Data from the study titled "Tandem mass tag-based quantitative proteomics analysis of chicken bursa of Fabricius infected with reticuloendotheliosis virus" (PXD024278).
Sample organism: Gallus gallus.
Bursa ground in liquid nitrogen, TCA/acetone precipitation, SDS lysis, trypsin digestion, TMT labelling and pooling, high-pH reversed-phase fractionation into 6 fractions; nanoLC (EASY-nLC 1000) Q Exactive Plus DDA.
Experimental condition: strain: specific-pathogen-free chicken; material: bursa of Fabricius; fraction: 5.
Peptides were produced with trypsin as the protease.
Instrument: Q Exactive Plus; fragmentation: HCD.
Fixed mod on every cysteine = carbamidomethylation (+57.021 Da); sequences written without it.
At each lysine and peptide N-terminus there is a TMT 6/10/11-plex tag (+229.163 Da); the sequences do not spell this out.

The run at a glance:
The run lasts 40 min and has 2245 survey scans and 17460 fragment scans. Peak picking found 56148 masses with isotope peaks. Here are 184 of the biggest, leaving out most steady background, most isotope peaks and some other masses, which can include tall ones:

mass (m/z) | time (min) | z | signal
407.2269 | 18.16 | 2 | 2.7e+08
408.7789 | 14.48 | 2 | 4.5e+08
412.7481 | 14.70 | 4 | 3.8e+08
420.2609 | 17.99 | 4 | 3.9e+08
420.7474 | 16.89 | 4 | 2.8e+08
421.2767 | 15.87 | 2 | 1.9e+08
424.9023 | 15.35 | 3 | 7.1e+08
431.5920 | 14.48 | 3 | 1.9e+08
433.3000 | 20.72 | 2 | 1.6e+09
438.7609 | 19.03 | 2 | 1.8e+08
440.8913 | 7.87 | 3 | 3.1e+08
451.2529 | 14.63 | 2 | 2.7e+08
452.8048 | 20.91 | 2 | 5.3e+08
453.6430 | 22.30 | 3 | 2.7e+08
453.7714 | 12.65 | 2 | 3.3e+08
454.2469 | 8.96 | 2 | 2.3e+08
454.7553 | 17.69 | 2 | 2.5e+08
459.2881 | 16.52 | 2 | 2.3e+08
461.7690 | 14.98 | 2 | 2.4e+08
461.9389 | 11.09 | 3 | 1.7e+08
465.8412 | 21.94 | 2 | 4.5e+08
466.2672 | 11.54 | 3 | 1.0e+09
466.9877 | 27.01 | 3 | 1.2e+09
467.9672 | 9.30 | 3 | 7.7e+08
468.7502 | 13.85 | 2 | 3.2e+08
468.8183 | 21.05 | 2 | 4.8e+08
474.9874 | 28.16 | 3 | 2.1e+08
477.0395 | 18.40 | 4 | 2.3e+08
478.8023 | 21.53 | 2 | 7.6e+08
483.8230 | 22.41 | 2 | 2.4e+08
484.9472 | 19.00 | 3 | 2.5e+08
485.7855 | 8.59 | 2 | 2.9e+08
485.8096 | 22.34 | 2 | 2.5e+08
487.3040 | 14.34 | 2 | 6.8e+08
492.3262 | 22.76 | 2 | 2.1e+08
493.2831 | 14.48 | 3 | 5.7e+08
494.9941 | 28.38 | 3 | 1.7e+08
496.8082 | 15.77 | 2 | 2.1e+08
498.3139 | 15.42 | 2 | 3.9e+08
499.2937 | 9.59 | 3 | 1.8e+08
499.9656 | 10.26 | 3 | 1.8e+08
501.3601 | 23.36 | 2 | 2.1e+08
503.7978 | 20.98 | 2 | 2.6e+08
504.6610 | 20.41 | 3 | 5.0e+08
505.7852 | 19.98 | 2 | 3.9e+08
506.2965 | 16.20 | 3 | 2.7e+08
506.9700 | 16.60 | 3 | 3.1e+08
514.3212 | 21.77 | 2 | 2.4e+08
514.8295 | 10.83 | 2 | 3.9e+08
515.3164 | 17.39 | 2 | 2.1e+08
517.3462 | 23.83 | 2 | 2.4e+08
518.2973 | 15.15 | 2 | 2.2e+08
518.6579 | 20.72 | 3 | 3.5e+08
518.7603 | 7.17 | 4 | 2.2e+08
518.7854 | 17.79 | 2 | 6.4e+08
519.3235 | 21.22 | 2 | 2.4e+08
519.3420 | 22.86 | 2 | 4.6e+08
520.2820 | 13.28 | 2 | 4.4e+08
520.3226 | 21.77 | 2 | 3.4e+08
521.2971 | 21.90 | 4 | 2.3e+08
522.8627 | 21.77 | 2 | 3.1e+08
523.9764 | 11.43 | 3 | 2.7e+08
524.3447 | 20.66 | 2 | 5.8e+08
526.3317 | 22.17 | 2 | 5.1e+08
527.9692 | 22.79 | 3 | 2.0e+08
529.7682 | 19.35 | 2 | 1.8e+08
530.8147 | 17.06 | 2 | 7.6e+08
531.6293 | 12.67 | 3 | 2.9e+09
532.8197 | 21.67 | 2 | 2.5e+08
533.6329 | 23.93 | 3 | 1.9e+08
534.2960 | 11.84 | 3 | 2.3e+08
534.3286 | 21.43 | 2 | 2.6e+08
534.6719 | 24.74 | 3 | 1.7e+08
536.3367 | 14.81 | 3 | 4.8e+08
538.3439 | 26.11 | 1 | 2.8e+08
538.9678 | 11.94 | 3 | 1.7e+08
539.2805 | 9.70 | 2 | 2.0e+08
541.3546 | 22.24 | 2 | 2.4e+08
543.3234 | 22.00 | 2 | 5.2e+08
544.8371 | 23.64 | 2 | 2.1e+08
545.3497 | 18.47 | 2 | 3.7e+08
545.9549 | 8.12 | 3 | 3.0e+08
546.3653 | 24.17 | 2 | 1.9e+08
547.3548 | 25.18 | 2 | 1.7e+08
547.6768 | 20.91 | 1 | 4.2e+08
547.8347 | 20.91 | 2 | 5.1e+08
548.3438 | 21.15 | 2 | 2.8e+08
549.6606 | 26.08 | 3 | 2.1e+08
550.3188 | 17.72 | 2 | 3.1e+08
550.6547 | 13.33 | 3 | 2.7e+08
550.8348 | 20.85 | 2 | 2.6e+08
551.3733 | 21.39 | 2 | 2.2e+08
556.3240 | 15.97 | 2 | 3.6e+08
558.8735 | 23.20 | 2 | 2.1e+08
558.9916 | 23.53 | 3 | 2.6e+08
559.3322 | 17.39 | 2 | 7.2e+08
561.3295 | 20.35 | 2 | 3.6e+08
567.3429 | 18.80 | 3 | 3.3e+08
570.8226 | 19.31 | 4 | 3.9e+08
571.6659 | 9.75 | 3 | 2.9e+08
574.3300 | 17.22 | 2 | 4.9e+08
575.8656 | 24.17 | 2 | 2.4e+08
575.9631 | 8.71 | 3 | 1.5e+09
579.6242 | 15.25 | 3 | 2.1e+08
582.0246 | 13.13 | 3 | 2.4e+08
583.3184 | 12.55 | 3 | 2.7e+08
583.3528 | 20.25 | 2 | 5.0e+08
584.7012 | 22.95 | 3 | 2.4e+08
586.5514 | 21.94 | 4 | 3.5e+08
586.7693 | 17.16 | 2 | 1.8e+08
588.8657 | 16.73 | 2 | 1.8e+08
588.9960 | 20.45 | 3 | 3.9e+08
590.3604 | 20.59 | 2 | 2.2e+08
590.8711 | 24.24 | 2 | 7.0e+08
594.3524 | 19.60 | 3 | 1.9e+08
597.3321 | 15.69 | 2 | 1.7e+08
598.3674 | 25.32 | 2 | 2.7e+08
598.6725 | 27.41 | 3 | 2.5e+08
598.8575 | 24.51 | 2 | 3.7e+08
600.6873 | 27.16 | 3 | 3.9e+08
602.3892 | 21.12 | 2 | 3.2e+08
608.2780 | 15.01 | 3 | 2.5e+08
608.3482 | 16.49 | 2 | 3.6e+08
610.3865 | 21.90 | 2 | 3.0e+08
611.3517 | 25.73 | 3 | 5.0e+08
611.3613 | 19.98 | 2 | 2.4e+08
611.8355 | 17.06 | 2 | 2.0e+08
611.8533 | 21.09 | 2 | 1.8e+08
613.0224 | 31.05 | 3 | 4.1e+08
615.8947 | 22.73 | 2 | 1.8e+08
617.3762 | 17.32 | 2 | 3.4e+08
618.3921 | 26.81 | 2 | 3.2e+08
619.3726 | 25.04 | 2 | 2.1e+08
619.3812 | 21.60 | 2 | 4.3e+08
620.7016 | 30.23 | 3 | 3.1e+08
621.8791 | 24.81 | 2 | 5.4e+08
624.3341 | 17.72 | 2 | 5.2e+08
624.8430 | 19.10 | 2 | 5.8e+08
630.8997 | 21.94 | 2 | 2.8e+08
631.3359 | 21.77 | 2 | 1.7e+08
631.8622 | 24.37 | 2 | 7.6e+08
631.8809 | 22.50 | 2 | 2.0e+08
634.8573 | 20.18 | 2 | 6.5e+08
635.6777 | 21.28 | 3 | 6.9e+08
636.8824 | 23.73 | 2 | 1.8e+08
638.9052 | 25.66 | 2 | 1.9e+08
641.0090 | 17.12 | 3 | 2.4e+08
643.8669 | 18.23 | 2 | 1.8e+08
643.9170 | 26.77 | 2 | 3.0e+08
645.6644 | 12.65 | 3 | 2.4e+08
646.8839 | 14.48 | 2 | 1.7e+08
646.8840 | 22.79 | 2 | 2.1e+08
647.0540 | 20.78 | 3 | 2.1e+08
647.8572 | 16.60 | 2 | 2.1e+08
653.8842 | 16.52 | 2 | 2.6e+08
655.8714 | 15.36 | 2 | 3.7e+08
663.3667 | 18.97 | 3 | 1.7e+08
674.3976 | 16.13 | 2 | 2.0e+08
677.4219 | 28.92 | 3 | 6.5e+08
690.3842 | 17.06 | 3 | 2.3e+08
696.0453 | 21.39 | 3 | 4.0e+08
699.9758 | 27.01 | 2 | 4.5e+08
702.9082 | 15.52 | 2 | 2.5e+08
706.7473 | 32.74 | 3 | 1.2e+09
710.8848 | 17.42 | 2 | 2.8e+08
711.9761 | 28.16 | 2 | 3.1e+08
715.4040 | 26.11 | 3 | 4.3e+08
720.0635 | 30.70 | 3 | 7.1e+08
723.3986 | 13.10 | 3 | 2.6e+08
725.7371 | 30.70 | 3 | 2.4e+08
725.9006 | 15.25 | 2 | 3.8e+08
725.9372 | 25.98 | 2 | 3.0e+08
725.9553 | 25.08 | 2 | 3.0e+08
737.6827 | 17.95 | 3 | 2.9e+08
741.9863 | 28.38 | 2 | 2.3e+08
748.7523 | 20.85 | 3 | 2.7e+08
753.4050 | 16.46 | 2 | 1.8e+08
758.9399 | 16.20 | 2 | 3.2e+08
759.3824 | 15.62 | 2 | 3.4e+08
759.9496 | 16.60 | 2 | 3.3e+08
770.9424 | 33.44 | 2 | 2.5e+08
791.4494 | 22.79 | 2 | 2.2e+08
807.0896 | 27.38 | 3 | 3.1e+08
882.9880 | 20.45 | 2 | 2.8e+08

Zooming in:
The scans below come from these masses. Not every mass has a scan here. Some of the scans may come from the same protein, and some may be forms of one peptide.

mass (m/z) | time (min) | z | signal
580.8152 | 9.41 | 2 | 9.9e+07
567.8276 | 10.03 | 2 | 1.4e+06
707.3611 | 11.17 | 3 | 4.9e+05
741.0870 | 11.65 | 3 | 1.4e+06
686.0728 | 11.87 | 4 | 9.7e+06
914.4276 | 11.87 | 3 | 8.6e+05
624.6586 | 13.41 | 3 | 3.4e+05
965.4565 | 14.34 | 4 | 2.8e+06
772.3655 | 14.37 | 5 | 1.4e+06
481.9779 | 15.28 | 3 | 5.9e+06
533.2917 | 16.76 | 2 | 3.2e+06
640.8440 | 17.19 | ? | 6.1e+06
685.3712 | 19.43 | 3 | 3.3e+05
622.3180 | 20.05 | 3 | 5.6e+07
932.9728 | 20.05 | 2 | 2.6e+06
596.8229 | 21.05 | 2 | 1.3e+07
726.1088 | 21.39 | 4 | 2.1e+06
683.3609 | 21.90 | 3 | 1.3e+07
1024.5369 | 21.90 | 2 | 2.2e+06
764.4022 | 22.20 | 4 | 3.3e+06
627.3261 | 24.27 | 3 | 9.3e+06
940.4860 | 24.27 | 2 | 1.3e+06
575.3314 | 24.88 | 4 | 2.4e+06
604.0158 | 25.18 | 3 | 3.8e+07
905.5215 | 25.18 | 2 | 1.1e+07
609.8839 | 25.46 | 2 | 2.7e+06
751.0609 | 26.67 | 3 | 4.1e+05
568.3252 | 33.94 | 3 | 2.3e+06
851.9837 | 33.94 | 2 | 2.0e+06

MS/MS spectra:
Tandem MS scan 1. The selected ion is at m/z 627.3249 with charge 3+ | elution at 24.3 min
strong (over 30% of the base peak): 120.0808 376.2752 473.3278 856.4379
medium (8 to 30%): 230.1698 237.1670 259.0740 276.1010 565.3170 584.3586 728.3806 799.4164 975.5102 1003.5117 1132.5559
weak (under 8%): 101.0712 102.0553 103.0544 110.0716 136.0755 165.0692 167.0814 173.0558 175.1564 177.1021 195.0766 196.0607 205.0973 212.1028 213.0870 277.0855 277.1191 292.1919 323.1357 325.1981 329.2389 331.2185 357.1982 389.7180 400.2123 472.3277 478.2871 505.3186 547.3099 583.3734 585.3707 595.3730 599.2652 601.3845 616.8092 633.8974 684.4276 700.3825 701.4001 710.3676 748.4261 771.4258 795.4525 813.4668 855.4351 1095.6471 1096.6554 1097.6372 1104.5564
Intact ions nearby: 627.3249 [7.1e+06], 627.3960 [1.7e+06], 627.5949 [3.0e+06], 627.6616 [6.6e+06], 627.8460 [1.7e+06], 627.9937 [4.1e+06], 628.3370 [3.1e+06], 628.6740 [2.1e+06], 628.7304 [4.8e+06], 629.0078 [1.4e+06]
Annotation: 376.2752 y_1 +K, 473.3278 y_2 +P, 237.1670 y_2++, 601.3845 y_3 +Q, 748.4261 y_4 +M(ox), 331.2185 b_1 +T, 478.2871 b_2 +F, 565.3170 b_3 +S, 728.3806 b_4 +Y, 799.4164 b_5 +A, 856.4379 b_6 +G, 1003.5117 b_7 +F, 1132.5559 b_8 +E, 583.3734 y_3-H2O, 584.3586 y_3-NH3, 684.4276 y_4-CH4SO, 813.4668 y_5-CH4SO, 547.3099 b_3-H2O, 710.3676 b_4-H2O, 700.3825 a_4, 771.4258 a_5, 975.5102 a_7, 1104.5564 a_8, 177.1021 internal GF-CO, 205.0973 internal GF, 259.0740 internal EM(ox)-H2O, 276.1010 internal M(ox)Q, 277.0855 internal EM(ox), 277.1191 internal FE, 101.0712 imm(Q), 102.0553 imm(E), 120.0808 imm(F), 136.0755 imm(Y), 230.1698 tag ion
Possible peptides:
1. TFSYAGFEM(ox)QPK (0.99)

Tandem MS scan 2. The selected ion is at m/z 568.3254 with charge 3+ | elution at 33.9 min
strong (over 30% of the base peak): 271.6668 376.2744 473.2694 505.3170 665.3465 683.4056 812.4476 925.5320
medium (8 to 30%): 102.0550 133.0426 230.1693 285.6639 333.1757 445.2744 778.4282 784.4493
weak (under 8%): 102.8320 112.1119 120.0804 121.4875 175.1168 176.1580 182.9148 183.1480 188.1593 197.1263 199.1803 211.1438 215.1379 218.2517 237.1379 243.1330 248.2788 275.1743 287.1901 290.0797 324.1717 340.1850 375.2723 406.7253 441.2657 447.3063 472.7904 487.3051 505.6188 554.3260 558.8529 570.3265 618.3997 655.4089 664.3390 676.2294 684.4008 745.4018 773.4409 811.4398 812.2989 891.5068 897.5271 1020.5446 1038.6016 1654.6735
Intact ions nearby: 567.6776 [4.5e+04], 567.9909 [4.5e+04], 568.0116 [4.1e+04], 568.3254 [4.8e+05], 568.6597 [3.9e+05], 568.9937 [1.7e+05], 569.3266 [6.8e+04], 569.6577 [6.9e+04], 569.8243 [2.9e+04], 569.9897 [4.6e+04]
Annotation: 376.2744 y_1 +K, 505.3170 y_2 +E, 665.3465 y_3 +C, 333.1757 y_3++, 778.4282 y_4 +I, 891.5068 y_5 +L, 287.1901 b_1 +G, 473.2694 b_2 +W, 570.3265 b_3 +P, 683.4056 b_4 +L, 812.4476 b_5 +E, 925.5320 b_6 +L, 487.3051 y_2-H2O, 324.1717 y_3-H2O++, 445.2744 a_2, 655.4089 a_4, 784.4493 a_5, 183.1480 internal PL-CO, 211.1438 internal PL, 215.1379 internal LE-CO, 243.1330 internal LE, 290.0797 internal CE, 340.1850 internal PLE, 102.0550 imm(E), 133.0426 imm(C(cam)), 230.1693 tag ion
Possible peptides:
1. GWPLELICEK (0.50)
2. GWPLELLCEK (0.50)

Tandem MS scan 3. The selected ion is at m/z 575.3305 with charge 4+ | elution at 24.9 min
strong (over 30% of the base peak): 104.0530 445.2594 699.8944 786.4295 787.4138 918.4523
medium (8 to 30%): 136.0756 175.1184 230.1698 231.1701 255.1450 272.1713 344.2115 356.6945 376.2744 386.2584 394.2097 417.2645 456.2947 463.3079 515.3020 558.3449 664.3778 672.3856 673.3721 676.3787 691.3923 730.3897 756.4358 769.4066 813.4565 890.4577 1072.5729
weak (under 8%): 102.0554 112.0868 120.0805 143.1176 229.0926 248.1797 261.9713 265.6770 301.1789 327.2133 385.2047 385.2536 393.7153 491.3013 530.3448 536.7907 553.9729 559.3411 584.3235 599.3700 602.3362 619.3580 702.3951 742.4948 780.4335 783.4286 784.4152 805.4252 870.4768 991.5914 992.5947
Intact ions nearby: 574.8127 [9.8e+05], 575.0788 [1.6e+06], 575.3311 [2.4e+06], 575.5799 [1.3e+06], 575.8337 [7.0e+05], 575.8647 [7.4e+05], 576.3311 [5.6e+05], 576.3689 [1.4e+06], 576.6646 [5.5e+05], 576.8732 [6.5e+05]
Annotation: 175.1184 y_1 +R, 272.1713 y_2 +P, 385.2536 y_3 +L, 456.2947 y_4 +A, 619.3580 y_5 +Y, 676.3787 y_6 +G, 805.4252 y_7 +E, 1072.5729 y_10 +PGL, 536.7907 y_10++, 664.3778 y_12++ +VR, 699.8944 y_13++ +A, 756.4358 y_14++ +I, 813.4565 y_15++ +N, 870.4768 y_16++ +N, 344.2115 b_1 +N, 445.2594 b_2 +T, 558.3449 b_3 +I, 672.3856 b_4 +N, 786.4295 b_5 +N, 255.1450 y_2-NH3, 602.3362 y_5-NH3, 787.4138 y_7-H2O, 394.2097 y_7-H2O++, 769.4066 b_5-NH3, 417.2645 a_2, 530.3448 a_3, 229.0926 internal NN, 327.2133 internal AVR, 102.0554 imm(E), 112.0868 imm(R-NH3), 136.0756 imm(Y), 230.1698 tag ion
Possible peptides:
1. NTINNIAVRPGLEGYALPR via the M+1 peak (0.99)

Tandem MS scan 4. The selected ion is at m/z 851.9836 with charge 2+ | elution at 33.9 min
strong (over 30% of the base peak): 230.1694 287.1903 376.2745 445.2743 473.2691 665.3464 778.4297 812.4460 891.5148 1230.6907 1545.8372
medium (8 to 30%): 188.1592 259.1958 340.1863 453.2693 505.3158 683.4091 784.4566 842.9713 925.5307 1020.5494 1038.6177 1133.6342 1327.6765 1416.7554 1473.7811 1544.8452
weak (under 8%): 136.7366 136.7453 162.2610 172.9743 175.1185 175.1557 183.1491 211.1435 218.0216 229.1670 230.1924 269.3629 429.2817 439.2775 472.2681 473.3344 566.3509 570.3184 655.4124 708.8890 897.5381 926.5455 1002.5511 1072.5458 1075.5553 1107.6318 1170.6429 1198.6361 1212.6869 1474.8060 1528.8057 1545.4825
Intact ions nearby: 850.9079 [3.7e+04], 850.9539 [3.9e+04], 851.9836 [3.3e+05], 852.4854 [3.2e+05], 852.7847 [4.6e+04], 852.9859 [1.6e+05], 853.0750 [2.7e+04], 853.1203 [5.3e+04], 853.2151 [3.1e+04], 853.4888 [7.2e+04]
Annotation: 376.2745 y_1 +K, 505.3158 y_2 +E, 665.3464 y_3 +C, 778.4297 y_4 +I, 891.5148 y_5 +L, 1020.5494 y_6 +E, 1133.6342 y_7 +L, 1230.6907 y_8 +P, 708.8890 y_9++ +W, 287.1903 b_1 +G, 473.2691 b_2 +W, 570.3184 b_3 +P, 683.4091 b_4 +L, 812.4460 b_5 +E, 925.5307 b_6 +L, 1038.6177 b_7 +I, 1198.6361 b_8 +C, 1327.6765 b_9 +E, 1002.5511 y_6-H2O, 1212.6869 y_8-H2O, 259.1958 a_1, 445.2743 a_2, 655.4124 a_4, 784.4566 a_5, 897.5381 a_6, 1170.6429 a_8, 842.9713 precursor-H2O++, 183.1491 internal PL-CO, 211.1435 internal PL, 340.1863 internal PLE, 453.2693 internal PLEL, 566.3509 internal PLELI, 230.1694 tag ion
Possible peptides:
1. GWPLELICEK (0.50)
2. GWPLELLCEK (0.50)

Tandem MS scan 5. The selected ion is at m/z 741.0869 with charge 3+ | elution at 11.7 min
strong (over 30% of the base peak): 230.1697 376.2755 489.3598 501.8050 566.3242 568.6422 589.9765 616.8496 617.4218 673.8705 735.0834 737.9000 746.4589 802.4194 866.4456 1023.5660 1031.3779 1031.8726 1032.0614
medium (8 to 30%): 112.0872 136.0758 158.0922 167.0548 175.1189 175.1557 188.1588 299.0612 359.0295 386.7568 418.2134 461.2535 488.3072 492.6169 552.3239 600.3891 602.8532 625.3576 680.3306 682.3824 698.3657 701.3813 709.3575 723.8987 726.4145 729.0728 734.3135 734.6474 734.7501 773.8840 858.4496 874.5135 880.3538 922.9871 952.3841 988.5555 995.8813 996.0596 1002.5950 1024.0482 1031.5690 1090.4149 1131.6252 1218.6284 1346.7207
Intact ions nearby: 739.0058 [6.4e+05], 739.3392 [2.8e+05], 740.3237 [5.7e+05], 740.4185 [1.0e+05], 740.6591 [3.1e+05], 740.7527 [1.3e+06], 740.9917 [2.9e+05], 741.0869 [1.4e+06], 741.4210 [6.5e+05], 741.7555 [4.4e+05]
Annotation: 376.2755 y_1 +K, 489.3598 y_2 +I, 617.4218 y_3 +Q, 746.4589 y_4 +E, 874.5135 y_5 +Q, 988.5555 y_6 +N, 1218.6284 y_8 +ET, 386.7568 b_3++ +GKQ, 1002.5950 b_5 +TE, 501.8050 b_5++, 1131.6252 b_6 +E, 566.3242 b_6++, 616.8496 b_7++ +T, 1346.7207 b_8 +N, 673.8705 b_8++, 737.9000 b_9++ +Q, 802.4194 b_10++ +E, 866.4456 b_11++ +Q, 922.9871 b_12++ +I, 600.3891 y_3-NH3, 734.7501 precursor-H2O+++, 735.0834 precursor-NH3+++, 230.1697 tag ion
Possible peptides:
1. GKQTEETNQEQIK via the M+1 peak (0.99)

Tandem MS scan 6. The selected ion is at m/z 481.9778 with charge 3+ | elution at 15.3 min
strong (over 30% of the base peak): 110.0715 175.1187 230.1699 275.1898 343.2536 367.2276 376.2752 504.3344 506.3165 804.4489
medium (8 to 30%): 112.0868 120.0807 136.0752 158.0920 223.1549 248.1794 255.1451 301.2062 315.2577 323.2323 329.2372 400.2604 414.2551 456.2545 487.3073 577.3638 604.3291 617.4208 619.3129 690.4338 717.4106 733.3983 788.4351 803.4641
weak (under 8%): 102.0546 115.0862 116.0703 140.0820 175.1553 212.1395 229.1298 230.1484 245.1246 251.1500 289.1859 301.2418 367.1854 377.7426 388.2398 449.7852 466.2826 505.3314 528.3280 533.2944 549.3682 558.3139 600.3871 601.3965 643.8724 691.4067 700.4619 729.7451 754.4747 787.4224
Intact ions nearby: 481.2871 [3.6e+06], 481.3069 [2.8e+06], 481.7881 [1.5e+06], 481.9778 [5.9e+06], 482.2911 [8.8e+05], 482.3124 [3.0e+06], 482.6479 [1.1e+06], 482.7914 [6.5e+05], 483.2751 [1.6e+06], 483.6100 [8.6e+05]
Annotation: 376.2752 y_1 +K, 504.3344 y_2 +Q, 617.4208 y_3 +I, 754.4747 y_4 +H, 377.7426 y_4++, 367.2276 b_1 +H, 577.3638 b_3 +PL, 289.1859 b_3++, 414.2551 b_5++ +LH, 487.3073 y_2-NH3, 600.3871 y_3-NH3, 549.3682 a_3, 110.0715 imm(H), 230.1699 tag ion
Possible peptides:
1. HPLLHIQK (0.99)

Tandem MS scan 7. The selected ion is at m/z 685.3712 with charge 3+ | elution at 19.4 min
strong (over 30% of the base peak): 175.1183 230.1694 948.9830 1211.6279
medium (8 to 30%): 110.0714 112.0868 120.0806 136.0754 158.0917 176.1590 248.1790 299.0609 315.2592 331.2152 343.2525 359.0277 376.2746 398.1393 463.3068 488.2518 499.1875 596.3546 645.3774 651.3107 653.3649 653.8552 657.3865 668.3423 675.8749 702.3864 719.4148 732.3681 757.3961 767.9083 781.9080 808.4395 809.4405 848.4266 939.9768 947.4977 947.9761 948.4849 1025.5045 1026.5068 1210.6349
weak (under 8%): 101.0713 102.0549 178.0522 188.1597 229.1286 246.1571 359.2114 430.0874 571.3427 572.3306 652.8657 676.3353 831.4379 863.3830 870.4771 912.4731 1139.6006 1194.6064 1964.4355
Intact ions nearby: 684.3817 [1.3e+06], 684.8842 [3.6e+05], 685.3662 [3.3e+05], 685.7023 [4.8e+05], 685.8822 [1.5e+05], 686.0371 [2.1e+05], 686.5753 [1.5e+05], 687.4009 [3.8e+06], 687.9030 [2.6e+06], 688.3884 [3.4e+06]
Annotation: 175.1183 y_1 +R, 246.1571 y_2 +A, 719.4148 y_6, 596.3546 y_8++ +KN(deam), 653.8552 y_9++ +D, 702.3864 y_10++ +P, 359.2114 b_1 +E, 488.2518 b_2 +E, 651.3107 b_3 +Y, 863.3830 b_5 +PD, 668.3423 b_7++ +KN(deam), 732.3681 b_8++ +Q, 781.9080 b_9++ +V, 831.4379 b_10++ +V, 158.0917 y_1-NH3, 229.1286 y_2-NH3, 331.2152 a_1, 101.0713 imm(Q), 102.0549 imm(E), 112.0868 imm(R-NH3), 120.0806 imm(F), 136.0754 imm(Y), 230.1694 tag ion
Possible peptides:
1. EEYPDKN(deam)QVVFAR (0.99)

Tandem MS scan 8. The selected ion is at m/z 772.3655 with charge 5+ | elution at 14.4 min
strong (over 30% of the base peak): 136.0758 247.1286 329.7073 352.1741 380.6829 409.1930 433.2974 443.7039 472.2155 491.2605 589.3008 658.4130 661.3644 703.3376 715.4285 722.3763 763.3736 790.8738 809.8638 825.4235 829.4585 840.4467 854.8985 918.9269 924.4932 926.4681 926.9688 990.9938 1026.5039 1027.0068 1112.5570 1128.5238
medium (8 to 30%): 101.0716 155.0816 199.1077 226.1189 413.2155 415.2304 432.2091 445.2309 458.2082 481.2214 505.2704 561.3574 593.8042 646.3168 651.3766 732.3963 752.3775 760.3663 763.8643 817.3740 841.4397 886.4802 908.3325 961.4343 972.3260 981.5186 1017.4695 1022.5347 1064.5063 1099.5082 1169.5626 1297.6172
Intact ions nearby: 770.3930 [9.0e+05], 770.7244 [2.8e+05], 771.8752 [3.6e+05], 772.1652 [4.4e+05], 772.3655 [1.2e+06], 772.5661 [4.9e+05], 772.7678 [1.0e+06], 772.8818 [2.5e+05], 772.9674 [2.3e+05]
Annotation: 433.2974 y_2 +GK, 561.3574 y_3 +Q, 658.4130 y_4 +P, 329.7073 y_4++, 715.4285 y_5 +G, 1022.5347 y_8 +GSY, 752.3775 b_6, 790.8738 b_13++, 854.8985 b_14++ +Q, 918.9269 b_15++ +Q, 1017.4695 b_17-H2O++, 472.2155 internal QQQS, 101.0716 imm(Q), 136.0758 imm(Y)
Possible peptides:
1. ASYGSGYQSHQGQQQQSYSQNQYGSYGPQGK via the M+1 peak (0.90)

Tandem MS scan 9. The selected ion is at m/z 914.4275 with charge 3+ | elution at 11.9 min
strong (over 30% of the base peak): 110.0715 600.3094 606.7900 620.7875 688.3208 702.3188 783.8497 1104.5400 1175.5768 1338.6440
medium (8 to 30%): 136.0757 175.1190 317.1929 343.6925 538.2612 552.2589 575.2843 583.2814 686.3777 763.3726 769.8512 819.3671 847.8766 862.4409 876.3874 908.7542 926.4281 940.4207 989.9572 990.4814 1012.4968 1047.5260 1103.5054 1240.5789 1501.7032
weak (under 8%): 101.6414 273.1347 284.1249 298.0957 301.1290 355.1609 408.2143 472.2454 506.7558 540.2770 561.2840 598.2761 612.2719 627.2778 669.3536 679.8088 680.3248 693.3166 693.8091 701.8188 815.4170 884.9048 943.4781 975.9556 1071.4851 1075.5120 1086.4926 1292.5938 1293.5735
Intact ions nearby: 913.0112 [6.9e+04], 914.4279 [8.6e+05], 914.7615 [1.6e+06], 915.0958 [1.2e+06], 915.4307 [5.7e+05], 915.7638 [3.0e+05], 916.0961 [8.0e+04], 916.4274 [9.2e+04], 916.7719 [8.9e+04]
Annotation: 175.1190 y_1 +R, 317.1929 y_3 +AA, 600.3094 y_6 +PGE, 763.3726 y_7 +Y, 862.4409 y_8 +V, 1047.5260 y_10 +GQ, 1104.5400 y_11 +G, 1175.5768 y_12 +A, 1338.6440 y_13 +Y, 1501.7032 y_14 +Y, 686.3777 b_4, 343.6925 b_4++, 815.4170 b_5 +E, 408.2143 b_5++, 943.4781 b_6 +Q, 472.2454 b_6++, 1103.5054 b_7 +C, 552.2589 b_7++, 1240.5789 b_8 +H, 620.7875 b_8++, 702.3188 b_9++ +Y, 783.8497 b_10++ +Y, 819.3671 b_11++ +A, 847.8766 b_12++ +G, 876.3874 b_13++ +G, 940.4207 b_14++ +Q, 989.9572 b_15++ +V, 1071.4851 b_16++ +Y, 583.2814 y_6-NH3, 669.3536 b_4-NH3, 1086.4926 b_7-NH3, 612.2719 b_8-NH3++, 693.3166 b_9-H2O++, 693.8091 b_9-NH3++, 1075.5120 a_7, 908.7542 precursor-NH3+++, 273.1347 internal HY-CO, 284.1249 internal PGE, 298.0957 internal CH, 301.1290 internal HY, 355.1609 internal PGEA, 110.0715 imm(H), 136.0757 imm(Y)
Possible peptides:
1. QRGDEQCHYYAGGQVYPGEAAR (0.99)

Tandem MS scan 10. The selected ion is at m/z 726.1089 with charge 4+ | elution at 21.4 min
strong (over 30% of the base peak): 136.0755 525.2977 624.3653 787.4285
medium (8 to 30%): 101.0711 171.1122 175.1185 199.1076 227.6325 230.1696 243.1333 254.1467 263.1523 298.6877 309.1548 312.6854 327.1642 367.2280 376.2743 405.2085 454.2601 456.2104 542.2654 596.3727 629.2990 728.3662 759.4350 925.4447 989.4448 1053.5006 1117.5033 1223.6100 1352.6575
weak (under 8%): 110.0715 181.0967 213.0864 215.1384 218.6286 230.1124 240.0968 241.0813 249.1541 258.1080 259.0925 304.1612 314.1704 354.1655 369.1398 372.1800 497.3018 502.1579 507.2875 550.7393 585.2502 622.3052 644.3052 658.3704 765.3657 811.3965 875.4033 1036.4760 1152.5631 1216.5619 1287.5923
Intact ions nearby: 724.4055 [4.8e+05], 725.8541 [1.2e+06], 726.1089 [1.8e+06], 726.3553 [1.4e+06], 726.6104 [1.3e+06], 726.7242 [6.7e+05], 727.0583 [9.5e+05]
Annotation: 175.1185 y_1 +R, 304.1612 y_2 +E, 405.2085 y_3 +T, 542.2654 y_4 +H, 629.2990 y_5 +S, 728.3662 y_6 +V, 875.4033 y_7 +M(ox), 989.4448 y_8 +N, 1117.5033 y_9 +Q, 1216.5619 y_10 +V, 644.3052 y_11++ +A, 765.3657 y_13++ +LE, 367.2280 b_1 +H, 454.2601 b_2 +S, 227.6325 b_2++, 525.2977 b_3 +A, 263.1523 b_3++, 624.3653 b_4 +V, 312.6854 b_4++, 787.4285 b_5 +Y, 925.4447 y_8-CH4SO, 1053.5006 y_9-CH4SO, 550.7393 y_9-NH3++, 1223.6100 y_11-CH4SO, 1352.6575 y_12-CH4SO, 218.6286 b_2-H2O++, 507.2875 b_3-H2O, 254.1467 b_3-H2O++, 497.3018 a_3, 596.3727 a_4, 759.4350 a_5, 171.1122 internal AV, 181.0967 internal PT-H2O, 199.1076 internal PT, 215.1384 internal EL-CO, 230.1124 internal TQ, 240.0968 internal QE-H2O, 241.0813 internal EE-H2O, 243.1333 internal EL, 258.1080 internal QE, 259.0925 internal EE, 309.1548 internal PTQ-H2O, 314.1704 internal LEA, 327.1642 internal PTQ, 456.2104 internal PTQE, 585.2502 internal PTQEE, 101.0711 imm(Q), 110.0715 imm(H), 136.0755 imm(Y), 230.1696 tag ion
Possible peptides:
1. HSAVYPTQEELEAVQNM(ox)VSHTER via the M+1 peak (0.98)

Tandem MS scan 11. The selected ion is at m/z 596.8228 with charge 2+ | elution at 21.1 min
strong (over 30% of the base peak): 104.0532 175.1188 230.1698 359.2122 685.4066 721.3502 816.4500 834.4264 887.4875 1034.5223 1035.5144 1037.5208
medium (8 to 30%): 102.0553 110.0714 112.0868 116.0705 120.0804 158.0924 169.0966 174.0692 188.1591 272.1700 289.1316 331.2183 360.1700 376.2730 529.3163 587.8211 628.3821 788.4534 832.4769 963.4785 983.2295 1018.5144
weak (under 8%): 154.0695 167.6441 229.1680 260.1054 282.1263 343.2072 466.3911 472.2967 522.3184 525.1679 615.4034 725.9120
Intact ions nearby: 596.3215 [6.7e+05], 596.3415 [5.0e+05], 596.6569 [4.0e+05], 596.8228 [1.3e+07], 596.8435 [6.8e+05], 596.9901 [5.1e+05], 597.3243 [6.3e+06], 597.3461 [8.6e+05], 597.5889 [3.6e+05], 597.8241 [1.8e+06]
Annotation: 175.1188 y_1 +R, 721.3502 y_7, 834.4264 y_8 +L, 359.2122 b_1 +E, 472.2967 b_2 +L, 529.3163 b_3 +G, 628.3821 b_4 +V, 685.4066 b_5 +G, 816.4500 b_6 +M, 887.4875 b_7 +A, 1018.5144 b_8 +M, 158.0924 y_1-NH3, 289.1316 y_2-NH3, 360.1700 y_3-NH3, 331.2183 a_1, 788.4534 a_6, 587.8211 precursor-H2O++, 260.1054 internal GMA, 102.0553 imm(E), 104.0532 imm(M), 112.0868 imm(R-NH3), 230.1698 tag ion
Possible peptides:
1. ELGVGMAMR (0.99)

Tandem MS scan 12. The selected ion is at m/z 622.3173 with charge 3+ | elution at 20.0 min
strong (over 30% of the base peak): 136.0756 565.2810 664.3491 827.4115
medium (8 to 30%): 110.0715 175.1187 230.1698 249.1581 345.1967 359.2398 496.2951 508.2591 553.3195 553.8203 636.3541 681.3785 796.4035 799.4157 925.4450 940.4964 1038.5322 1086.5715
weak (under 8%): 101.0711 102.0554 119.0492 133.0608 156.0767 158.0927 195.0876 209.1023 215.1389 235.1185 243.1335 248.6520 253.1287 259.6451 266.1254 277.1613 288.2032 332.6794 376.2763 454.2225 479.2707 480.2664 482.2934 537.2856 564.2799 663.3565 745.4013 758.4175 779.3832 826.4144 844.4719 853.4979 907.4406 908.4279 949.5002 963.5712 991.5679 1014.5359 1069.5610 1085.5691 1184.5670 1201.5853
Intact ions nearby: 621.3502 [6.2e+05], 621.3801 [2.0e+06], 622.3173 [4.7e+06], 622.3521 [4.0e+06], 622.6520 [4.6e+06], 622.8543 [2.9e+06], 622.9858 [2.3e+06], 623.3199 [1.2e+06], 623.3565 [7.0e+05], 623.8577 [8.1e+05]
Annotation: 175.1187 y_1 +R, 288.2032 y_2 +L, 359.2398 y_3 +A, 496.2951 y_4 +H, 248.6520 y_4++, 553.3195 y_5 +G, 277.1613 y_5++, 681.3785 y_6 +Q, 796.4035 y_7 +D, 925.4450 y_8 +E, 1038.5322 y_9 +L, 1201.5853 y_10 +Y, 345.1967 b_1 +D, 508.2591 b_2 +Y, 565.2810 b_3 +G, 664.3491 b_4 +V, 827.4115 b_5 +Y, 940.4964 b_6 +L, 1184.5670 b_8 +ED, 158.0927 y_1-NH3, 479.2707 y_4-NH3, 332.6794 y_6-NH3++, 779.3832 y_7-NH3, 907.4406 y_8-H2O, 908.4279 y_8-NH3, 454.2225 y_8-H2O++, 480.2664 a_2, 537.2856 a_3, 636.3541 a_4, 799.4157 a_5, 195.0876 internal GH, 209.1023 internal HA, 215.1389 internal LE-CO, 243.1335 internal LE, 266.1254 internal GHA, 101.0711 imm(Q), 102.0554 imm(E), 110.0715 imm(H), 136.0756 imm(Y), 230.1698 tag ion
Possible peptides:
1. DYGVYLEDQGHALR (0.99)

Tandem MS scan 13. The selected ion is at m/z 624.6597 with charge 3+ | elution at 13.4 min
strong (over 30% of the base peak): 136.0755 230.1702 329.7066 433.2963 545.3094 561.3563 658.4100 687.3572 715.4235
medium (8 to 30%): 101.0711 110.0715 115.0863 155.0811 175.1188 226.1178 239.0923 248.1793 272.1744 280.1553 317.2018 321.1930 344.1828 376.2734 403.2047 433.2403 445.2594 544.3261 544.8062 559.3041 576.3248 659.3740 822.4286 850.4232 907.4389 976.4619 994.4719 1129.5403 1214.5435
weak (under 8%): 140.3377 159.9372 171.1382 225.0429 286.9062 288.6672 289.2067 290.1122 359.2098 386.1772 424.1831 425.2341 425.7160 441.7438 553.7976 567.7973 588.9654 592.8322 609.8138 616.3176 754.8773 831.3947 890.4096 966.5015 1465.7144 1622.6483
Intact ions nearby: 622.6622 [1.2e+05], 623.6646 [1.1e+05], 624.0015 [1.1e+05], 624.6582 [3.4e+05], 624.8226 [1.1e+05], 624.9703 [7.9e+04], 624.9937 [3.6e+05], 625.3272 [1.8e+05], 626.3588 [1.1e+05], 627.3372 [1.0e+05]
Annotation: 376.2734 y_1 +K, 433.2963 y_2 +G, 561.3563 y_3 +Q, 658.4100 y_4 +P, 329.7066 y_4++, 715.4235 y_5 +G, 317.2018 b_1 +S, 445.2594 b_2 +Q, 559.3041 b_3 +N, 687.3572 b_4 +Q, 850.4232 b_5 +Y, 907.4389 b_6 +G, 994.4719 b_7 +S, 1214.5435 b_9 +YG, 544.3261 y_3-NH3, 321.1930 y_4-NH3++, 890.4096 b_6-NH3, 976.4619 b_7-H2O, 289.2067 a_1, 822.4286 a_5, 155.0811 internal GP, 226.1178 internal PQ, 101.0711 imm(Q), 136.0755 imm(Y), 230.1702 tag ion
Possible peptides:
1. SQNQYGSYGPQGK (0.99)

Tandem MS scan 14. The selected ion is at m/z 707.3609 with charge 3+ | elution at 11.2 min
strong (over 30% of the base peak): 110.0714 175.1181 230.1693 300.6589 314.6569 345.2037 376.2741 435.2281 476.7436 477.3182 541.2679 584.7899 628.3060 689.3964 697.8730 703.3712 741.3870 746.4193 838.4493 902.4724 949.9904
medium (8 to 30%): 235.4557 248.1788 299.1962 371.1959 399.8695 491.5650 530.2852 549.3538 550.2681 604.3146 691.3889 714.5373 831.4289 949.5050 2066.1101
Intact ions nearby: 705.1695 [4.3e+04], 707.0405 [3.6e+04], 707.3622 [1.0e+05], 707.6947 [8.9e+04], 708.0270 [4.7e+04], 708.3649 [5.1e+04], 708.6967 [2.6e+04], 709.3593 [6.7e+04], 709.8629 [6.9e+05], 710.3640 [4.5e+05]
Annotation: 376.2741 y_1 +K, 477.3182 y_2 +T, 689.3964 y_4 +PD, 345.2037 y_4++, 746.4193 y_5 +G, 628.3060 b_3 +TCH, 314.6569 b_3++, 741.3870 b_4 +L, 371.1959 b_4++, 435.2281 b_5++ +Q, 550.2681 b_7++ +TE, 902.4724 y_7-H2O, 476.7436 b_6-H2O++, 541.2679 b_7-H2O++, 110.0714 imm(H), 230.1693 tag ion
Possible peptides:
1. TCHLQTETSSGPDTK (0.98)

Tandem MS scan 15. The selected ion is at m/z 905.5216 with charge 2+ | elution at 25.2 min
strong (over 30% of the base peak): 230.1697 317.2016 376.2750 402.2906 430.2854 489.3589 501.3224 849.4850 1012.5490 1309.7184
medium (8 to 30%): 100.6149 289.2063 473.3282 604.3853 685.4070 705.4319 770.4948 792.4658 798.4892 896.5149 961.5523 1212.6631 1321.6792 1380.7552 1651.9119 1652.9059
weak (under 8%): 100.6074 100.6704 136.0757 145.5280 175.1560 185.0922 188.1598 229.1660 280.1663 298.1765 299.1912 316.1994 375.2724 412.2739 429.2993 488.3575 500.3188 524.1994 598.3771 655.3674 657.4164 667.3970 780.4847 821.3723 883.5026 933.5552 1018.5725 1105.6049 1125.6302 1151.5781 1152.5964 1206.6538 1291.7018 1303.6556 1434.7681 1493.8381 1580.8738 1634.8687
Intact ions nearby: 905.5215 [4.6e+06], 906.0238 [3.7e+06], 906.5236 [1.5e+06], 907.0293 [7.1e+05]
Annotation: 376.2750 y_1 +K, 489.3589 y_2 +I, 604.3853 y_3 +D, 705.4319 y_4 +T, 792.4658 y_5 +S, 849.4850 y_6 +G, 1012.5490 y_7 +Y, 1125.6302 y_8 +I, 1212.6631 y_9 +S, 1309.7184 y_10 +P, 655.3674 y_10++, 1380.7552 y_11 +A, 1493.8381 y_12 +I, 317.2016 b_1 +S, 430.2854 b_2 +I, 501.3224 b_3 +A, 598.3771 b_4 +P, 685.4070 b_5 +S, 798.4892 b_6 +I, 961.5523 b_7 +Y, 1018.5725 b_8 +G, 1105.6049 b_9 +S, 1206.6538 b_10 +T, 1321.6792 b_11 +D, 1434.7681 b_12 +I, 1291.7018 y_10-H2O, 412.2739 b_2-H2O, 667.3970 b_5-H2O, 780.4847 b_6-H2O, 289.2063 a_1, 402.2906 a_2, 473.3282 a_3, 657.4164 a_5, 770.4948 a_6, 933.5552 a_7, 896.5149 precursor-H2O++, 185.0922 internal PS, 280.1663 internal PSI-H2O, 298.1765 internal PSI, 136.0757 imm(Y), 230.1697 tag ion
Possible peptides:
1. SIAPSIYGSTDIK (0.99)

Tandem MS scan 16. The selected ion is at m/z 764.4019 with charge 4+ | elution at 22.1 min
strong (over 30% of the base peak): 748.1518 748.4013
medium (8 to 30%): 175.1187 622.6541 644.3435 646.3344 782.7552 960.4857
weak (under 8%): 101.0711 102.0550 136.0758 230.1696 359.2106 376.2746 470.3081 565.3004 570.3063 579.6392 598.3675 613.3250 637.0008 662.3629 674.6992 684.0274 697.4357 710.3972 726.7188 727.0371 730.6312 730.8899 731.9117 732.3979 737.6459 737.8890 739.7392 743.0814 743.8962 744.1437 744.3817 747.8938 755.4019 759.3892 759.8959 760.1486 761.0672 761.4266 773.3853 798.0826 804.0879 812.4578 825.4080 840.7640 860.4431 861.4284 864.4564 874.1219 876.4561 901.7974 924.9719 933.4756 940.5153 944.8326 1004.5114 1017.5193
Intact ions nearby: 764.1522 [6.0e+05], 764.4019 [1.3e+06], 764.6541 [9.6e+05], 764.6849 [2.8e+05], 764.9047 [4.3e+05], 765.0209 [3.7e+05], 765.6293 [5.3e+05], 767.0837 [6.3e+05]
Annotation: 175.1187 y_1 +R, 662.3629 y_5, 761.4266 y_6 +V, 876.4561 y_7 +D, 1004.5114 y_8 +Q, 761.0672 y_20+++, 804.0879 y_21+++ +E, 359.2106 b_1 +E, 644.3435 b_4 +VAD, 773.3853 b_5 +E, 565.3004 b_8++ +VTR, 579.6392 b_14+++, 933.4756 b_15++ +E, 622.6541 b_15+++, 646.3344 b_16+++ +A, 684.0274 b_17+++ +L, 726.7188 b_18+++ +Q, 798.0826 b_20+++ +DV, 840.7640 b_21+++ +Q, 960.4857 b_24+++ +VM(ox)L, 470.3081 y_4-CH4SO, 598.3675 y_5-CH4SO, 697.4357 y_6-CH4SO, 812.4578 y_7-CH4SO, 940.5153 y_8-CH4SO, 860.4431 b_14-NH3++, 924.9719 b_15-NH3++, 748.1518 precursor-CH4SO++++, 759.8959 precursor-NH3++++, 101.0711 imm(Q), 102.0550 imm(E), 230.1696 tag ion, 748.4013 precursor-CH4SO++++ isotope, 760.1486 precursor-NH3++++ isotope
Possible peptides:
1. EVADEVTRPRPAGEEALQDVQVM(ox)LR via the M+1 peak (0.99)

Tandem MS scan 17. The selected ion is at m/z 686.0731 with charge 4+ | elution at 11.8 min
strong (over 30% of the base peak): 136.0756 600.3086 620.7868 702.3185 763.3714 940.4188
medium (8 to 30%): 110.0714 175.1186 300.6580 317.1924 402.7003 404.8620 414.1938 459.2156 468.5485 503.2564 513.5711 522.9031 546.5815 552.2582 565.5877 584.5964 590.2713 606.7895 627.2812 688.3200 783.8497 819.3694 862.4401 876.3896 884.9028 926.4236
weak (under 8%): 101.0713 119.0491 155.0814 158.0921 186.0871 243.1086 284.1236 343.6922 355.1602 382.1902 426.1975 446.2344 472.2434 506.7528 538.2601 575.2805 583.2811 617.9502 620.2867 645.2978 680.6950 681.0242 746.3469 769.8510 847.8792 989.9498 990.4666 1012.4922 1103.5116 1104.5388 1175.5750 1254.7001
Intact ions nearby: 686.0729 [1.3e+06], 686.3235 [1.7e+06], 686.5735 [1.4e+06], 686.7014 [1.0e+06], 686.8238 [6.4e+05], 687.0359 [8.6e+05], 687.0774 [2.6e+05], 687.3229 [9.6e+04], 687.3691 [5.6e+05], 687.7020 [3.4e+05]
The same neutral mass as scan 9, in a different charge state and at about the same time. Shared peaks include that scan's b_15++, y_1, y_3, y_6, y_7, y_8, y_11 and y_12.
Annotation: 175.1186 y_1 +R, 317.1924 y_3 +AA, 446.2344 y_4 +E, 503.2564 y_5 +G, 600.3086 y_6 +P, 300.6580 y_6++, 763.3714 y_7 +Y, 382.1902 y_7++, 862.4401 y_8 +V, 1104.5388 y_11 +GGQ, 1175.5750 y_12 +A, 343.6922 b_4++, 472.2434 b_6++ +EQ, 1103.5116 b_7 +C, 552.2582 b_7++, 620.7868 b_8++ +H, 414.1938 b_8+++, 702.3185 b_9++ +Y, 468.5485 b_9+++, 783.8497 b_10++ +Y, 522.9031 b_10+++, 819.3694 b_11++ +A, 546.5815 b_11+++, 847.8792 b_12++ +G, 565.5877 b_12+++, 876.3896 b_13++ +G, 584.5964 b_13+++, 940.4188 b_14++ +Q, 627.2812 b_14+++, 989.9498 b_15++ +V, 158.0921 y_1-NH3, 583.2811 y_6-NH3, 746.3469 y_7-NH3, 155.0814 internal PG, 186.0871 internal GQ, 243.1086 internal GGQ, 284.1236 internal PGE, 355.1602 internal PGEA, 426.1975 internal PGEAA, 101.0713 imm(Q), 110.0714 imm(H), 136.0756 imm(Y)
Possible peptides:
1. QRGDEQCHYYAGGQVYPGEAAR (0.99)

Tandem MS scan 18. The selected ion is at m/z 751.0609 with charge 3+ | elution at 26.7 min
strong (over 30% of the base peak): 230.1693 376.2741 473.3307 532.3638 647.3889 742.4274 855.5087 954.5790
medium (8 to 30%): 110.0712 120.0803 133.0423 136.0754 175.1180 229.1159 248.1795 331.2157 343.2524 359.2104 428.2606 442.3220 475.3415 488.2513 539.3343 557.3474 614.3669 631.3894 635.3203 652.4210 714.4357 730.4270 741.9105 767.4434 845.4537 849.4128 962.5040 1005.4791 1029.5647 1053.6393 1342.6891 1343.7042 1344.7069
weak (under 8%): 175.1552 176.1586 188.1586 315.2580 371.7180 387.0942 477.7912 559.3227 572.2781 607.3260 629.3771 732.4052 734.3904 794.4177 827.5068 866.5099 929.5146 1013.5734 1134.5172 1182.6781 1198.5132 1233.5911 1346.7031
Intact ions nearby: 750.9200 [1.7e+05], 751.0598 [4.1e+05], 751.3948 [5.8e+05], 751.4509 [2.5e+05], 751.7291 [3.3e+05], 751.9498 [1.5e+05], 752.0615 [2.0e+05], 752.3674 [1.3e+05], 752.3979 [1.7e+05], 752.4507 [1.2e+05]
Annotation: 376.2741 y_1 +K, 475.3415 y_2 +V, 532.3638 y_3 +G, 647.3889 y_4 +N(deam), 794.4177 y_5 +M(ox), 1198.5132 y_8 +ECD, 343.2524 b_1 +L, 442.3220 b_2 +V, 557.3474 b_3 +D, 614.3669 b_4 +G, 742.4274 b_5 +Q, 855.5087 b_6 +L, 954.5790 b_7 +V, 1053.6393 b_8 +V, 1182.6781 b_9 +E, 629.3771 y_4-H2O, 730.4270 y_5-CH4SO, 845.4537 y_6-CH4SO, 1005.4791 y_7-CH4SO, 1134.5172 y_8-CH4SO, 1233.5911 y_9-CH4SO, 539.3343 b_3-H2O, 315.2580 a_1, 714.4357 a_5, 229.1159 internal VE, 133.0423 imm(C(cam)), 230.1693 tag ion
Possible peptides:
1. LVDGQLVVECDM(ox)N(deam)GVK (0.99)

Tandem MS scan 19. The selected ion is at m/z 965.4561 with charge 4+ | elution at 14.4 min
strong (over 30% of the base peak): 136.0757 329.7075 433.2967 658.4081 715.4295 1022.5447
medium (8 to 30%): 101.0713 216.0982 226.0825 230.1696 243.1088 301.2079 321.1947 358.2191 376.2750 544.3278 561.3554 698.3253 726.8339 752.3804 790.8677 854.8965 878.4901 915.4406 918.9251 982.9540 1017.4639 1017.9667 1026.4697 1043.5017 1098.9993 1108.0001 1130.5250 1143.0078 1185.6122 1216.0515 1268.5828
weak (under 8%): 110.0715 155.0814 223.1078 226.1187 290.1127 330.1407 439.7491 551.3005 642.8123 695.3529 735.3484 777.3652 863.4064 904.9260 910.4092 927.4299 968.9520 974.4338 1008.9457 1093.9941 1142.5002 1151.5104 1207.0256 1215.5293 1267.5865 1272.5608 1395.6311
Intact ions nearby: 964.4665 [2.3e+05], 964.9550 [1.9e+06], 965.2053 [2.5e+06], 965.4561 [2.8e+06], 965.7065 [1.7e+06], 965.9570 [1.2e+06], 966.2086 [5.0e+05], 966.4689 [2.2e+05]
Annotation: 376.2750 y_1 +K, 433.2967 y_2 +G, 561.3554 y_3 +Q, 658.4081 y_4 +P, 329.7075 y_4++, 715.4295 y_5 +G, 358.2191 y_5++, 878.4901 y_6 +Y, 439.7491 y_6++, 1022.5447 y_8 +GS, 1185.6122 y_9 +Y, 301.2079 b_1 +A, 551.3005 b_3 +SY, 695.3529 b_5 +GS, 752.3804 b_6 +G, 915.4406 b_7 +Y, 1043.5017 b_8 +Q, 1130.5250 b_9 +S, 1267.5865 b_10 +H, 1395.6311 b_11 +Q, 698.3253 b_11++, 726.8339 b_12++ +G, 790.8677 b_13++ +Q, 854.8965 b_14++ +Q, 918.9251 b_15++ +Q, 982.9540 b_16++ +Q, 1026.4697 b_17++ +S, 1108.0001 b_18++ +Y, 1151.5104 b_19++ +S, 1272.5608 b_21++ +QN, 544.3278 y_3-NH3, 321.1947 y_4-NH3++, 910.4092 b_15-NH3++, 974.4338 b_16-NH3++, 1017.4639 b_17-H2O++, 1017.9667 b_17-NH3++, 1098.9993 b_18-H2O++, 1142.5002 b_19-H2O++, 1143.0078 b_19-NH3++, 1207.0256 b_20-NH3++, 155.0814 internal GP, 216.0982 internal QS, 226.1187 internal PQ, 243.1088 internal QN, 330.1407 internal SQN, 101.0713 imm(Q), 110.0715 imm(H), 136.0757 imm(Y), 230.1696 tag ion, 1268.5828 b_10 isotope
Possible peptides:
1. ASYGSGYQSHQGQQQQSYSQNQYGSYGPQGK via the M+2 peak (0.99)

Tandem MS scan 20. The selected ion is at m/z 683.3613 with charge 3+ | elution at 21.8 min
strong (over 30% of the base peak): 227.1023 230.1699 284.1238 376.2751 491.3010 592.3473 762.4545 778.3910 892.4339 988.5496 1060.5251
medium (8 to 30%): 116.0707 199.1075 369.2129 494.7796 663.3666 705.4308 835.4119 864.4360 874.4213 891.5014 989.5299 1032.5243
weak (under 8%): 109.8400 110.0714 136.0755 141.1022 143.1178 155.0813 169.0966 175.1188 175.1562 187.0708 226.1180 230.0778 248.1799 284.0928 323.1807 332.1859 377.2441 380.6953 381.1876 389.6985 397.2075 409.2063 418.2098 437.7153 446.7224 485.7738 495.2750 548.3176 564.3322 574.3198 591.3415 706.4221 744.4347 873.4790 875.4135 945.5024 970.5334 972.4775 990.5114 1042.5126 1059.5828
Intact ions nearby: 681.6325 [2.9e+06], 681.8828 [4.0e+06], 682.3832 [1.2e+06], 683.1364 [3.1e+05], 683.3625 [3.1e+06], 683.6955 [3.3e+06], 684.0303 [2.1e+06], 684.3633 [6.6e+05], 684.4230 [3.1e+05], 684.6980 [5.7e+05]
Annotation: 376.2751 y_1 +K, 491.3010 y_2 +D, 592.3473 y_3 +T, 705.4308 y_4 +I, 762.4545 y_5 +G, 891.5014 y_6 +E, 988.5496 y_7 +P, 494.7796 y_7++, 1059.5828 y_8 +A, 663.3666 b_4, 778.3910 b_5 +N(deam), 835.4119 b_6 +G, 892.4339 b_7 +G, 1060.5251 b_9 +PA, 873.4790 y_6-H2O, 970.5334 y_7-H2O, 485.7738 y_7-H2O++, 574.3198 b_3-H2O, 874.4213 b_7-H2O, 875.4135 b_7-NH3, 1042.5126 b_9-H2O, 564.3322 a_3, 864.4360 a_7, 1032.5243 a_9, 141.1022 internal PA-CO, 155.0813 internal GP, 169.0966 internal PA, 187.0708 internal AN(deam), 199.1075 internal PE-CO, 226.1180 internal GPA, 227.1023 internal PE, 230.0778 internal N(deam)GG, 284.1238 internal PEG, 397.2075 internal PEGI, 230.1699 tag ion
Possible peptides:
1. FNTAN(deam)GGPAPEGITDK (0.99)

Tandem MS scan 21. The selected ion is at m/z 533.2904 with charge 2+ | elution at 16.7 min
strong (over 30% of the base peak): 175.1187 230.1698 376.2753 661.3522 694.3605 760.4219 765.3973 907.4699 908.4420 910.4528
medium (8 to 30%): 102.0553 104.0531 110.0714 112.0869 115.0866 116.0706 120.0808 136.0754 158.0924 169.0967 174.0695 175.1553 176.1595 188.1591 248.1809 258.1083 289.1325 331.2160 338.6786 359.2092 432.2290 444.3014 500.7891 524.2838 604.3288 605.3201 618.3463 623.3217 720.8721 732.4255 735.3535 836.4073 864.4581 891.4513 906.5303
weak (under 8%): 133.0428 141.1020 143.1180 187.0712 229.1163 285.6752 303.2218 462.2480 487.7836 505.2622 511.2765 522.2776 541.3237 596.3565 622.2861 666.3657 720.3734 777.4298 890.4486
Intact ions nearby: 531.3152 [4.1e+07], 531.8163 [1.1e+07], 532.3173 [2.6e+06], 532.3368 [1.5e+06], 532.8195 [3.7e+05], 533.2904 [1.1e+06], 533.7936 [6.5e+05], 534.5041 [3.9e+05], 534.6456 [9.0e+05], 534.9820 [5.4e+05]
Annotation: 175.1187 y_1 +R, 462.2480 y_4 +GVM, 622.2861 y_5 +C, 735.3535 y_6 +L, 331.2160 b_1 +T, 444.3014 b_2 +L, 604.3288 b_3 +C, 661.3522 b_4 +G, 760.4219 b_5 +V, 891.4513 b_6 +M, 158.0924 y_1-NH3, 289.1325 y_2-NH3, 303.2218 a_1, 732.4255 a_5, 524.2838 precursor-H2O++, 104.0531 imm(M), 112.0869 imm(R-NH3), 133.0428 imm(C(cam)), 230.1698 tag ion
Possible peptides:
1. TLCGVMR (0.99)

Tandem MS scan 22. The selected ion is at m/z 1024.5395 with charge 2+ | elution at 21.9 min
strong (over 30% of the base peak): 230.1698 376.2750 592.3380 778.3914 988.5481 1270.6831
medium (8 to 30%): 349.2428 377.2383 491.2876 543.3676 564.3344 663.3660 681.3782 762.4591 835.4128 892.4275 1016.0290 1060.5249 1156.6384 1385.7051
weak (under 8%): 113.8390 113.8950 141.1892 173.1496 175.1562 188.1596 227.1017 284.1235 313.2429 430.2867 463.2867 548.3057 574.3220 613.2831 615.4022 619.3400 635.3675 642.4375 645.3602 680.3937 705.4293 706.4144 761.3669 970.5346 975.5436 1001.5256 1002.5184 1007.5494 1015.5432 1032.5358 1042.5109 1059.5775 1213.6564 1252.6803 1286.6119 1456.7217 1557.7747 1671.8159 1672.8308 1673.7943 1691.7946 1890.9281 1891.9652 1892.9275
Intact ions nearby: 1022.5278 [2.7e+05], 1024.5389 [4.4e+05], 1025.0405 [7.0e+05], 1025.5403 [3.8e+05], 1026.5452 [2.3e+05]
Same neutral mass as scan 20, in a different charge state and at about the same time. Shared peaks include scan 20's b_6, b_7, b_9, y_1, y_4, y_5, y_7 and y_8.
Annotation: 376.2750 y_1 +K, 705.4293 y_4 +ITD, 762.4591 y_5 +G, 988.5481 y_7 +PE, 1059.5775 y_8 +A, 1156.6384 y_9 +P, 1213.6564 y_10 +G, 1270.6831 y_11 +G, 1385.7051 y_12 +N(deam), 1671.8159 y_15 +NTA, 377.2383 b_1 +F, 491.2876 b_2 +N, 663.3660 b_4 +TA, 778.3914 b_5 +N(deam), 835.4128 b_6 +G, 892.4275 b_7 +G, 1060.5249 b_9 +PA, 1286.6119 b_11 +PE, 1456.7217 b_13 +GI, 1557.7747 b_14 +T, 970.5346 y_7-H2O, 1252.6803 y_11-H2O, 574.3220 b_3-H2O, 645.3602 b_4-H2O, 761.3669 b_5-NH3, 1042.5109 b_9-H2O, 349.2428 a_1, 463.2867 a_2, 564.3344 a_3, 635.3675 a_4, 1032.5358 a_9, 1015.5432 precursor-H2O++, 1016.0290 precursor-NH3++, 227.1017 internal PE, 284.1235 internal PEG, 613.2831 internal PEGITD, 230.1698 tag ion
Possible peptides:
1. FNTAN(deam)GGPAPEGITDK (0.99)

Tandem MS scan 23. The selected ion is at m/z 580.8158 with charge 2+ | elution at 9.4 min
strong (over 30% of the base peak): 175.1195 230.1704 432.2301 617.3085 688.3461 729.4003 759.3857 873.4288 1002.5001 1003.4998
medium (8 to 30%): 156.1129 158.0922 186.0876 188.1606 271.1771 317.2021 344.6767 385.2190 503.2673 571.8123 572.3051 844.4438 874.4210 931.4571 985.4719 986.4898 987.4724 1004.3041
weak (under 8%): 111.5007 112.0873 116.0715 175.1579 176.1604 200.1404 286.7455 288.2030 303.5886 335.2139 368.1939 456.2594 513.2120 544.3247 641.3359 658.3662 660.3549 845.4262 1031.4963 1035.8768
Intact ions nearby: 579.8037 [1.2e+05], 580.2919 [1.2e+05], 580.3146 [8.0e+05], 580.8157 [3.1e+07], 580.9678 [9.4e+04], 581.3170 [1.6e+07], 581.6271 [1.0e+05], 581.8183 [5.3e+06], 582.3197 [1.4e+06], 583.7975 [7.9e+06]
Annotation: 175.1195 y_1 +R, 288.2030 y_2 +I, 544.3247 y_5 +AAN, 658.3662 y_6 +N, 729.4003 y_7 +A, 317.2021 b_1 +S, 432.2301 b_2 +D, 503.2673 b_3 +A, 617.3085 b_4 +N, 688.3461 b_5 +A, 759.3857 b_6 +A, 873.4288 b_7 +N, 158.0922 y_1-NH3, 271.1771 y_2-NH3, 385.2190 y_3-NH3, 456.2594 y_4-NH3, 641.3359 y_6-NH3, 660.3549 a_5, 571.8123 precursor-H2O++, 572.3051 precursor-NH3++, 186.0876 internal AN, 112.0873 imm(R-NH3), 230.1704 tag ion
Possible peptides:
1. SDANAANIR (0.99)

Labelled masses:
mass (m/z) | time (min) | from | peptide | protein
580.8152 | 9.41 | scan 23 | SDANAANIR | MCM5
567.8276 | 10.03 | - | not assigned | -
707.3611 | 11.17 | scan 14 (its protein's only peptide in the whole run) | TCHLQTETSSGPDTK | PALB2 (rests on one peptide)
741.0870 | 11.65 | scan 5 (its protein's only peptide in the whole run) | GKQTEETNQEQIK via the M+1 peak | HMGN1 (rests on one peptide)
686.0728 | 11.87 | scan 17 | QRGDEQCHYYAGGQVYPGEAAR | PRDX4
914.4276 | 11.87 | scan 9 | QRGDEQCHYYAGGQVYPGEAAR | PRDX4
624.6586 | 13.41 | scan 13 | SQNQYGSYGPQGK | ILF3
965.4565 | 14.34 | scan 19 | ASYGSGYQSHQGQQQQSYSQNQYGSYGPQGK via the M+2 peak | ILF3
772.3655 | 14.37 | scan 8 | ASYGSGYQSHQGQQQQSYSQNQYGSYGPQGK via the M+1 peak | ILF3
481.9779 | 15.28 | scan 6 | HPLLHIQK | ERP44
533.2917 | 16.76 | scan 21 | TLCGVMR | STRBP
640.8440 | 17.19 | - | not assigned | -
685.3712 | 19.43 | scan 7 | EEYPDKN(deam)QVVFAR | ERP44
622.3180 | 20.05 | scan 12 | DYGVYLEDQGHALR | PRDX4
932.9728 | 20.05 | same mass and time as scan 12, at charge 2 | DYGVYLEDQGHALR | PRDX4
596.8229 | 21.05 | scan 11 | ELGVGMAMR | FABP5
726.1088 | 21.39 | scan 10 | HSAVYPTQEELEAVQNM(ox)VSHTER via the M+1 peak | ILF3
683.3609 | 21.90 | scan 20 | FNTAN(deam)GGPAPEGITDK | Phosphoglucomutase-1 (Q2UZR2)
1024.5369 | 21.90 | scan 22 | FNTAN(deam)GGPAPEGITDK | Phosphoglucomutase-1 (Q2UZR2)
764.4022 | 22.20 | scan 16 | EVADEVTRPRPAGEEALQDVQVM(ox)LR via the M+1 peak | MCM5
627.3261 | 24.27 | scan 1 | TFSYAGFEM(ox)QPK | CCT7
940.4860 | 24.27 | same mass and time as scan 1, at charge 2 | TFSYAGFEM(ox)QPK | CCT7
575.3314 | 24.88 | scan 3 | NTINNIAVRPGLEGYALPR via the M+1 peak | MCM5
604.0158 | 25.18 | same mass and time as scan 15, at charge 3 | SIAPSIYGSTDIK | MCM5
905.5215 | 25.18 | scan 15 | SIAPSIYGSTDIK | MCM5
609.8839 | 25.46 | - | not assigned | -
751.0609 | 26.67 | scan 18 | LVDGQLVVECDM(ox)N(deam)GVK | FABP5
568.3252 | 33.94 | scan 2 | GWPLELICEK (I or L uncertain) | ILF3
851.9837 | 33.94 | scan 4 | GWPLELICEK (I or L uncertain) | ILF3

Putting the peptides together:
- Scans 2, 4, 8, 10, 13 and 19: 4 peptides of Interleukin enhancer binding factor 3-like protein (ILF3, I3VQH4). These scans cover residues 18-40, 248-257 and 745-775 of its 893 residues.
- Scans 3, 15, 16 and 23: 4 peptides of DNA replication licensing factor MCM5 (MCM5, Q5ZKL0). These scans cover residues 105-138, 177-195 and 338-350 of its 734 residues.
- Scans 6 and 7: 2 peptides of Endoplasmic reticulum resident protein 44 (ERP44, A0A8V0XZJ3). These scans cover residues 76-88 and 305-312 of its 405 residues.
- Scans 9, 12 and 17: 2 peptides of thioredoxin-dependent peroxiredoxin (PRDX4, A0A1D5PLH7). These scans cover residues 39-60 and 181-194 of its 265 residues.
- Scans 11 and 18: 2 peptides of Fatty acid binding protein 5 (FABP5, A0A1D5PPQ2). These scans cover residues 181-189 and 268-283 of its 291 residues.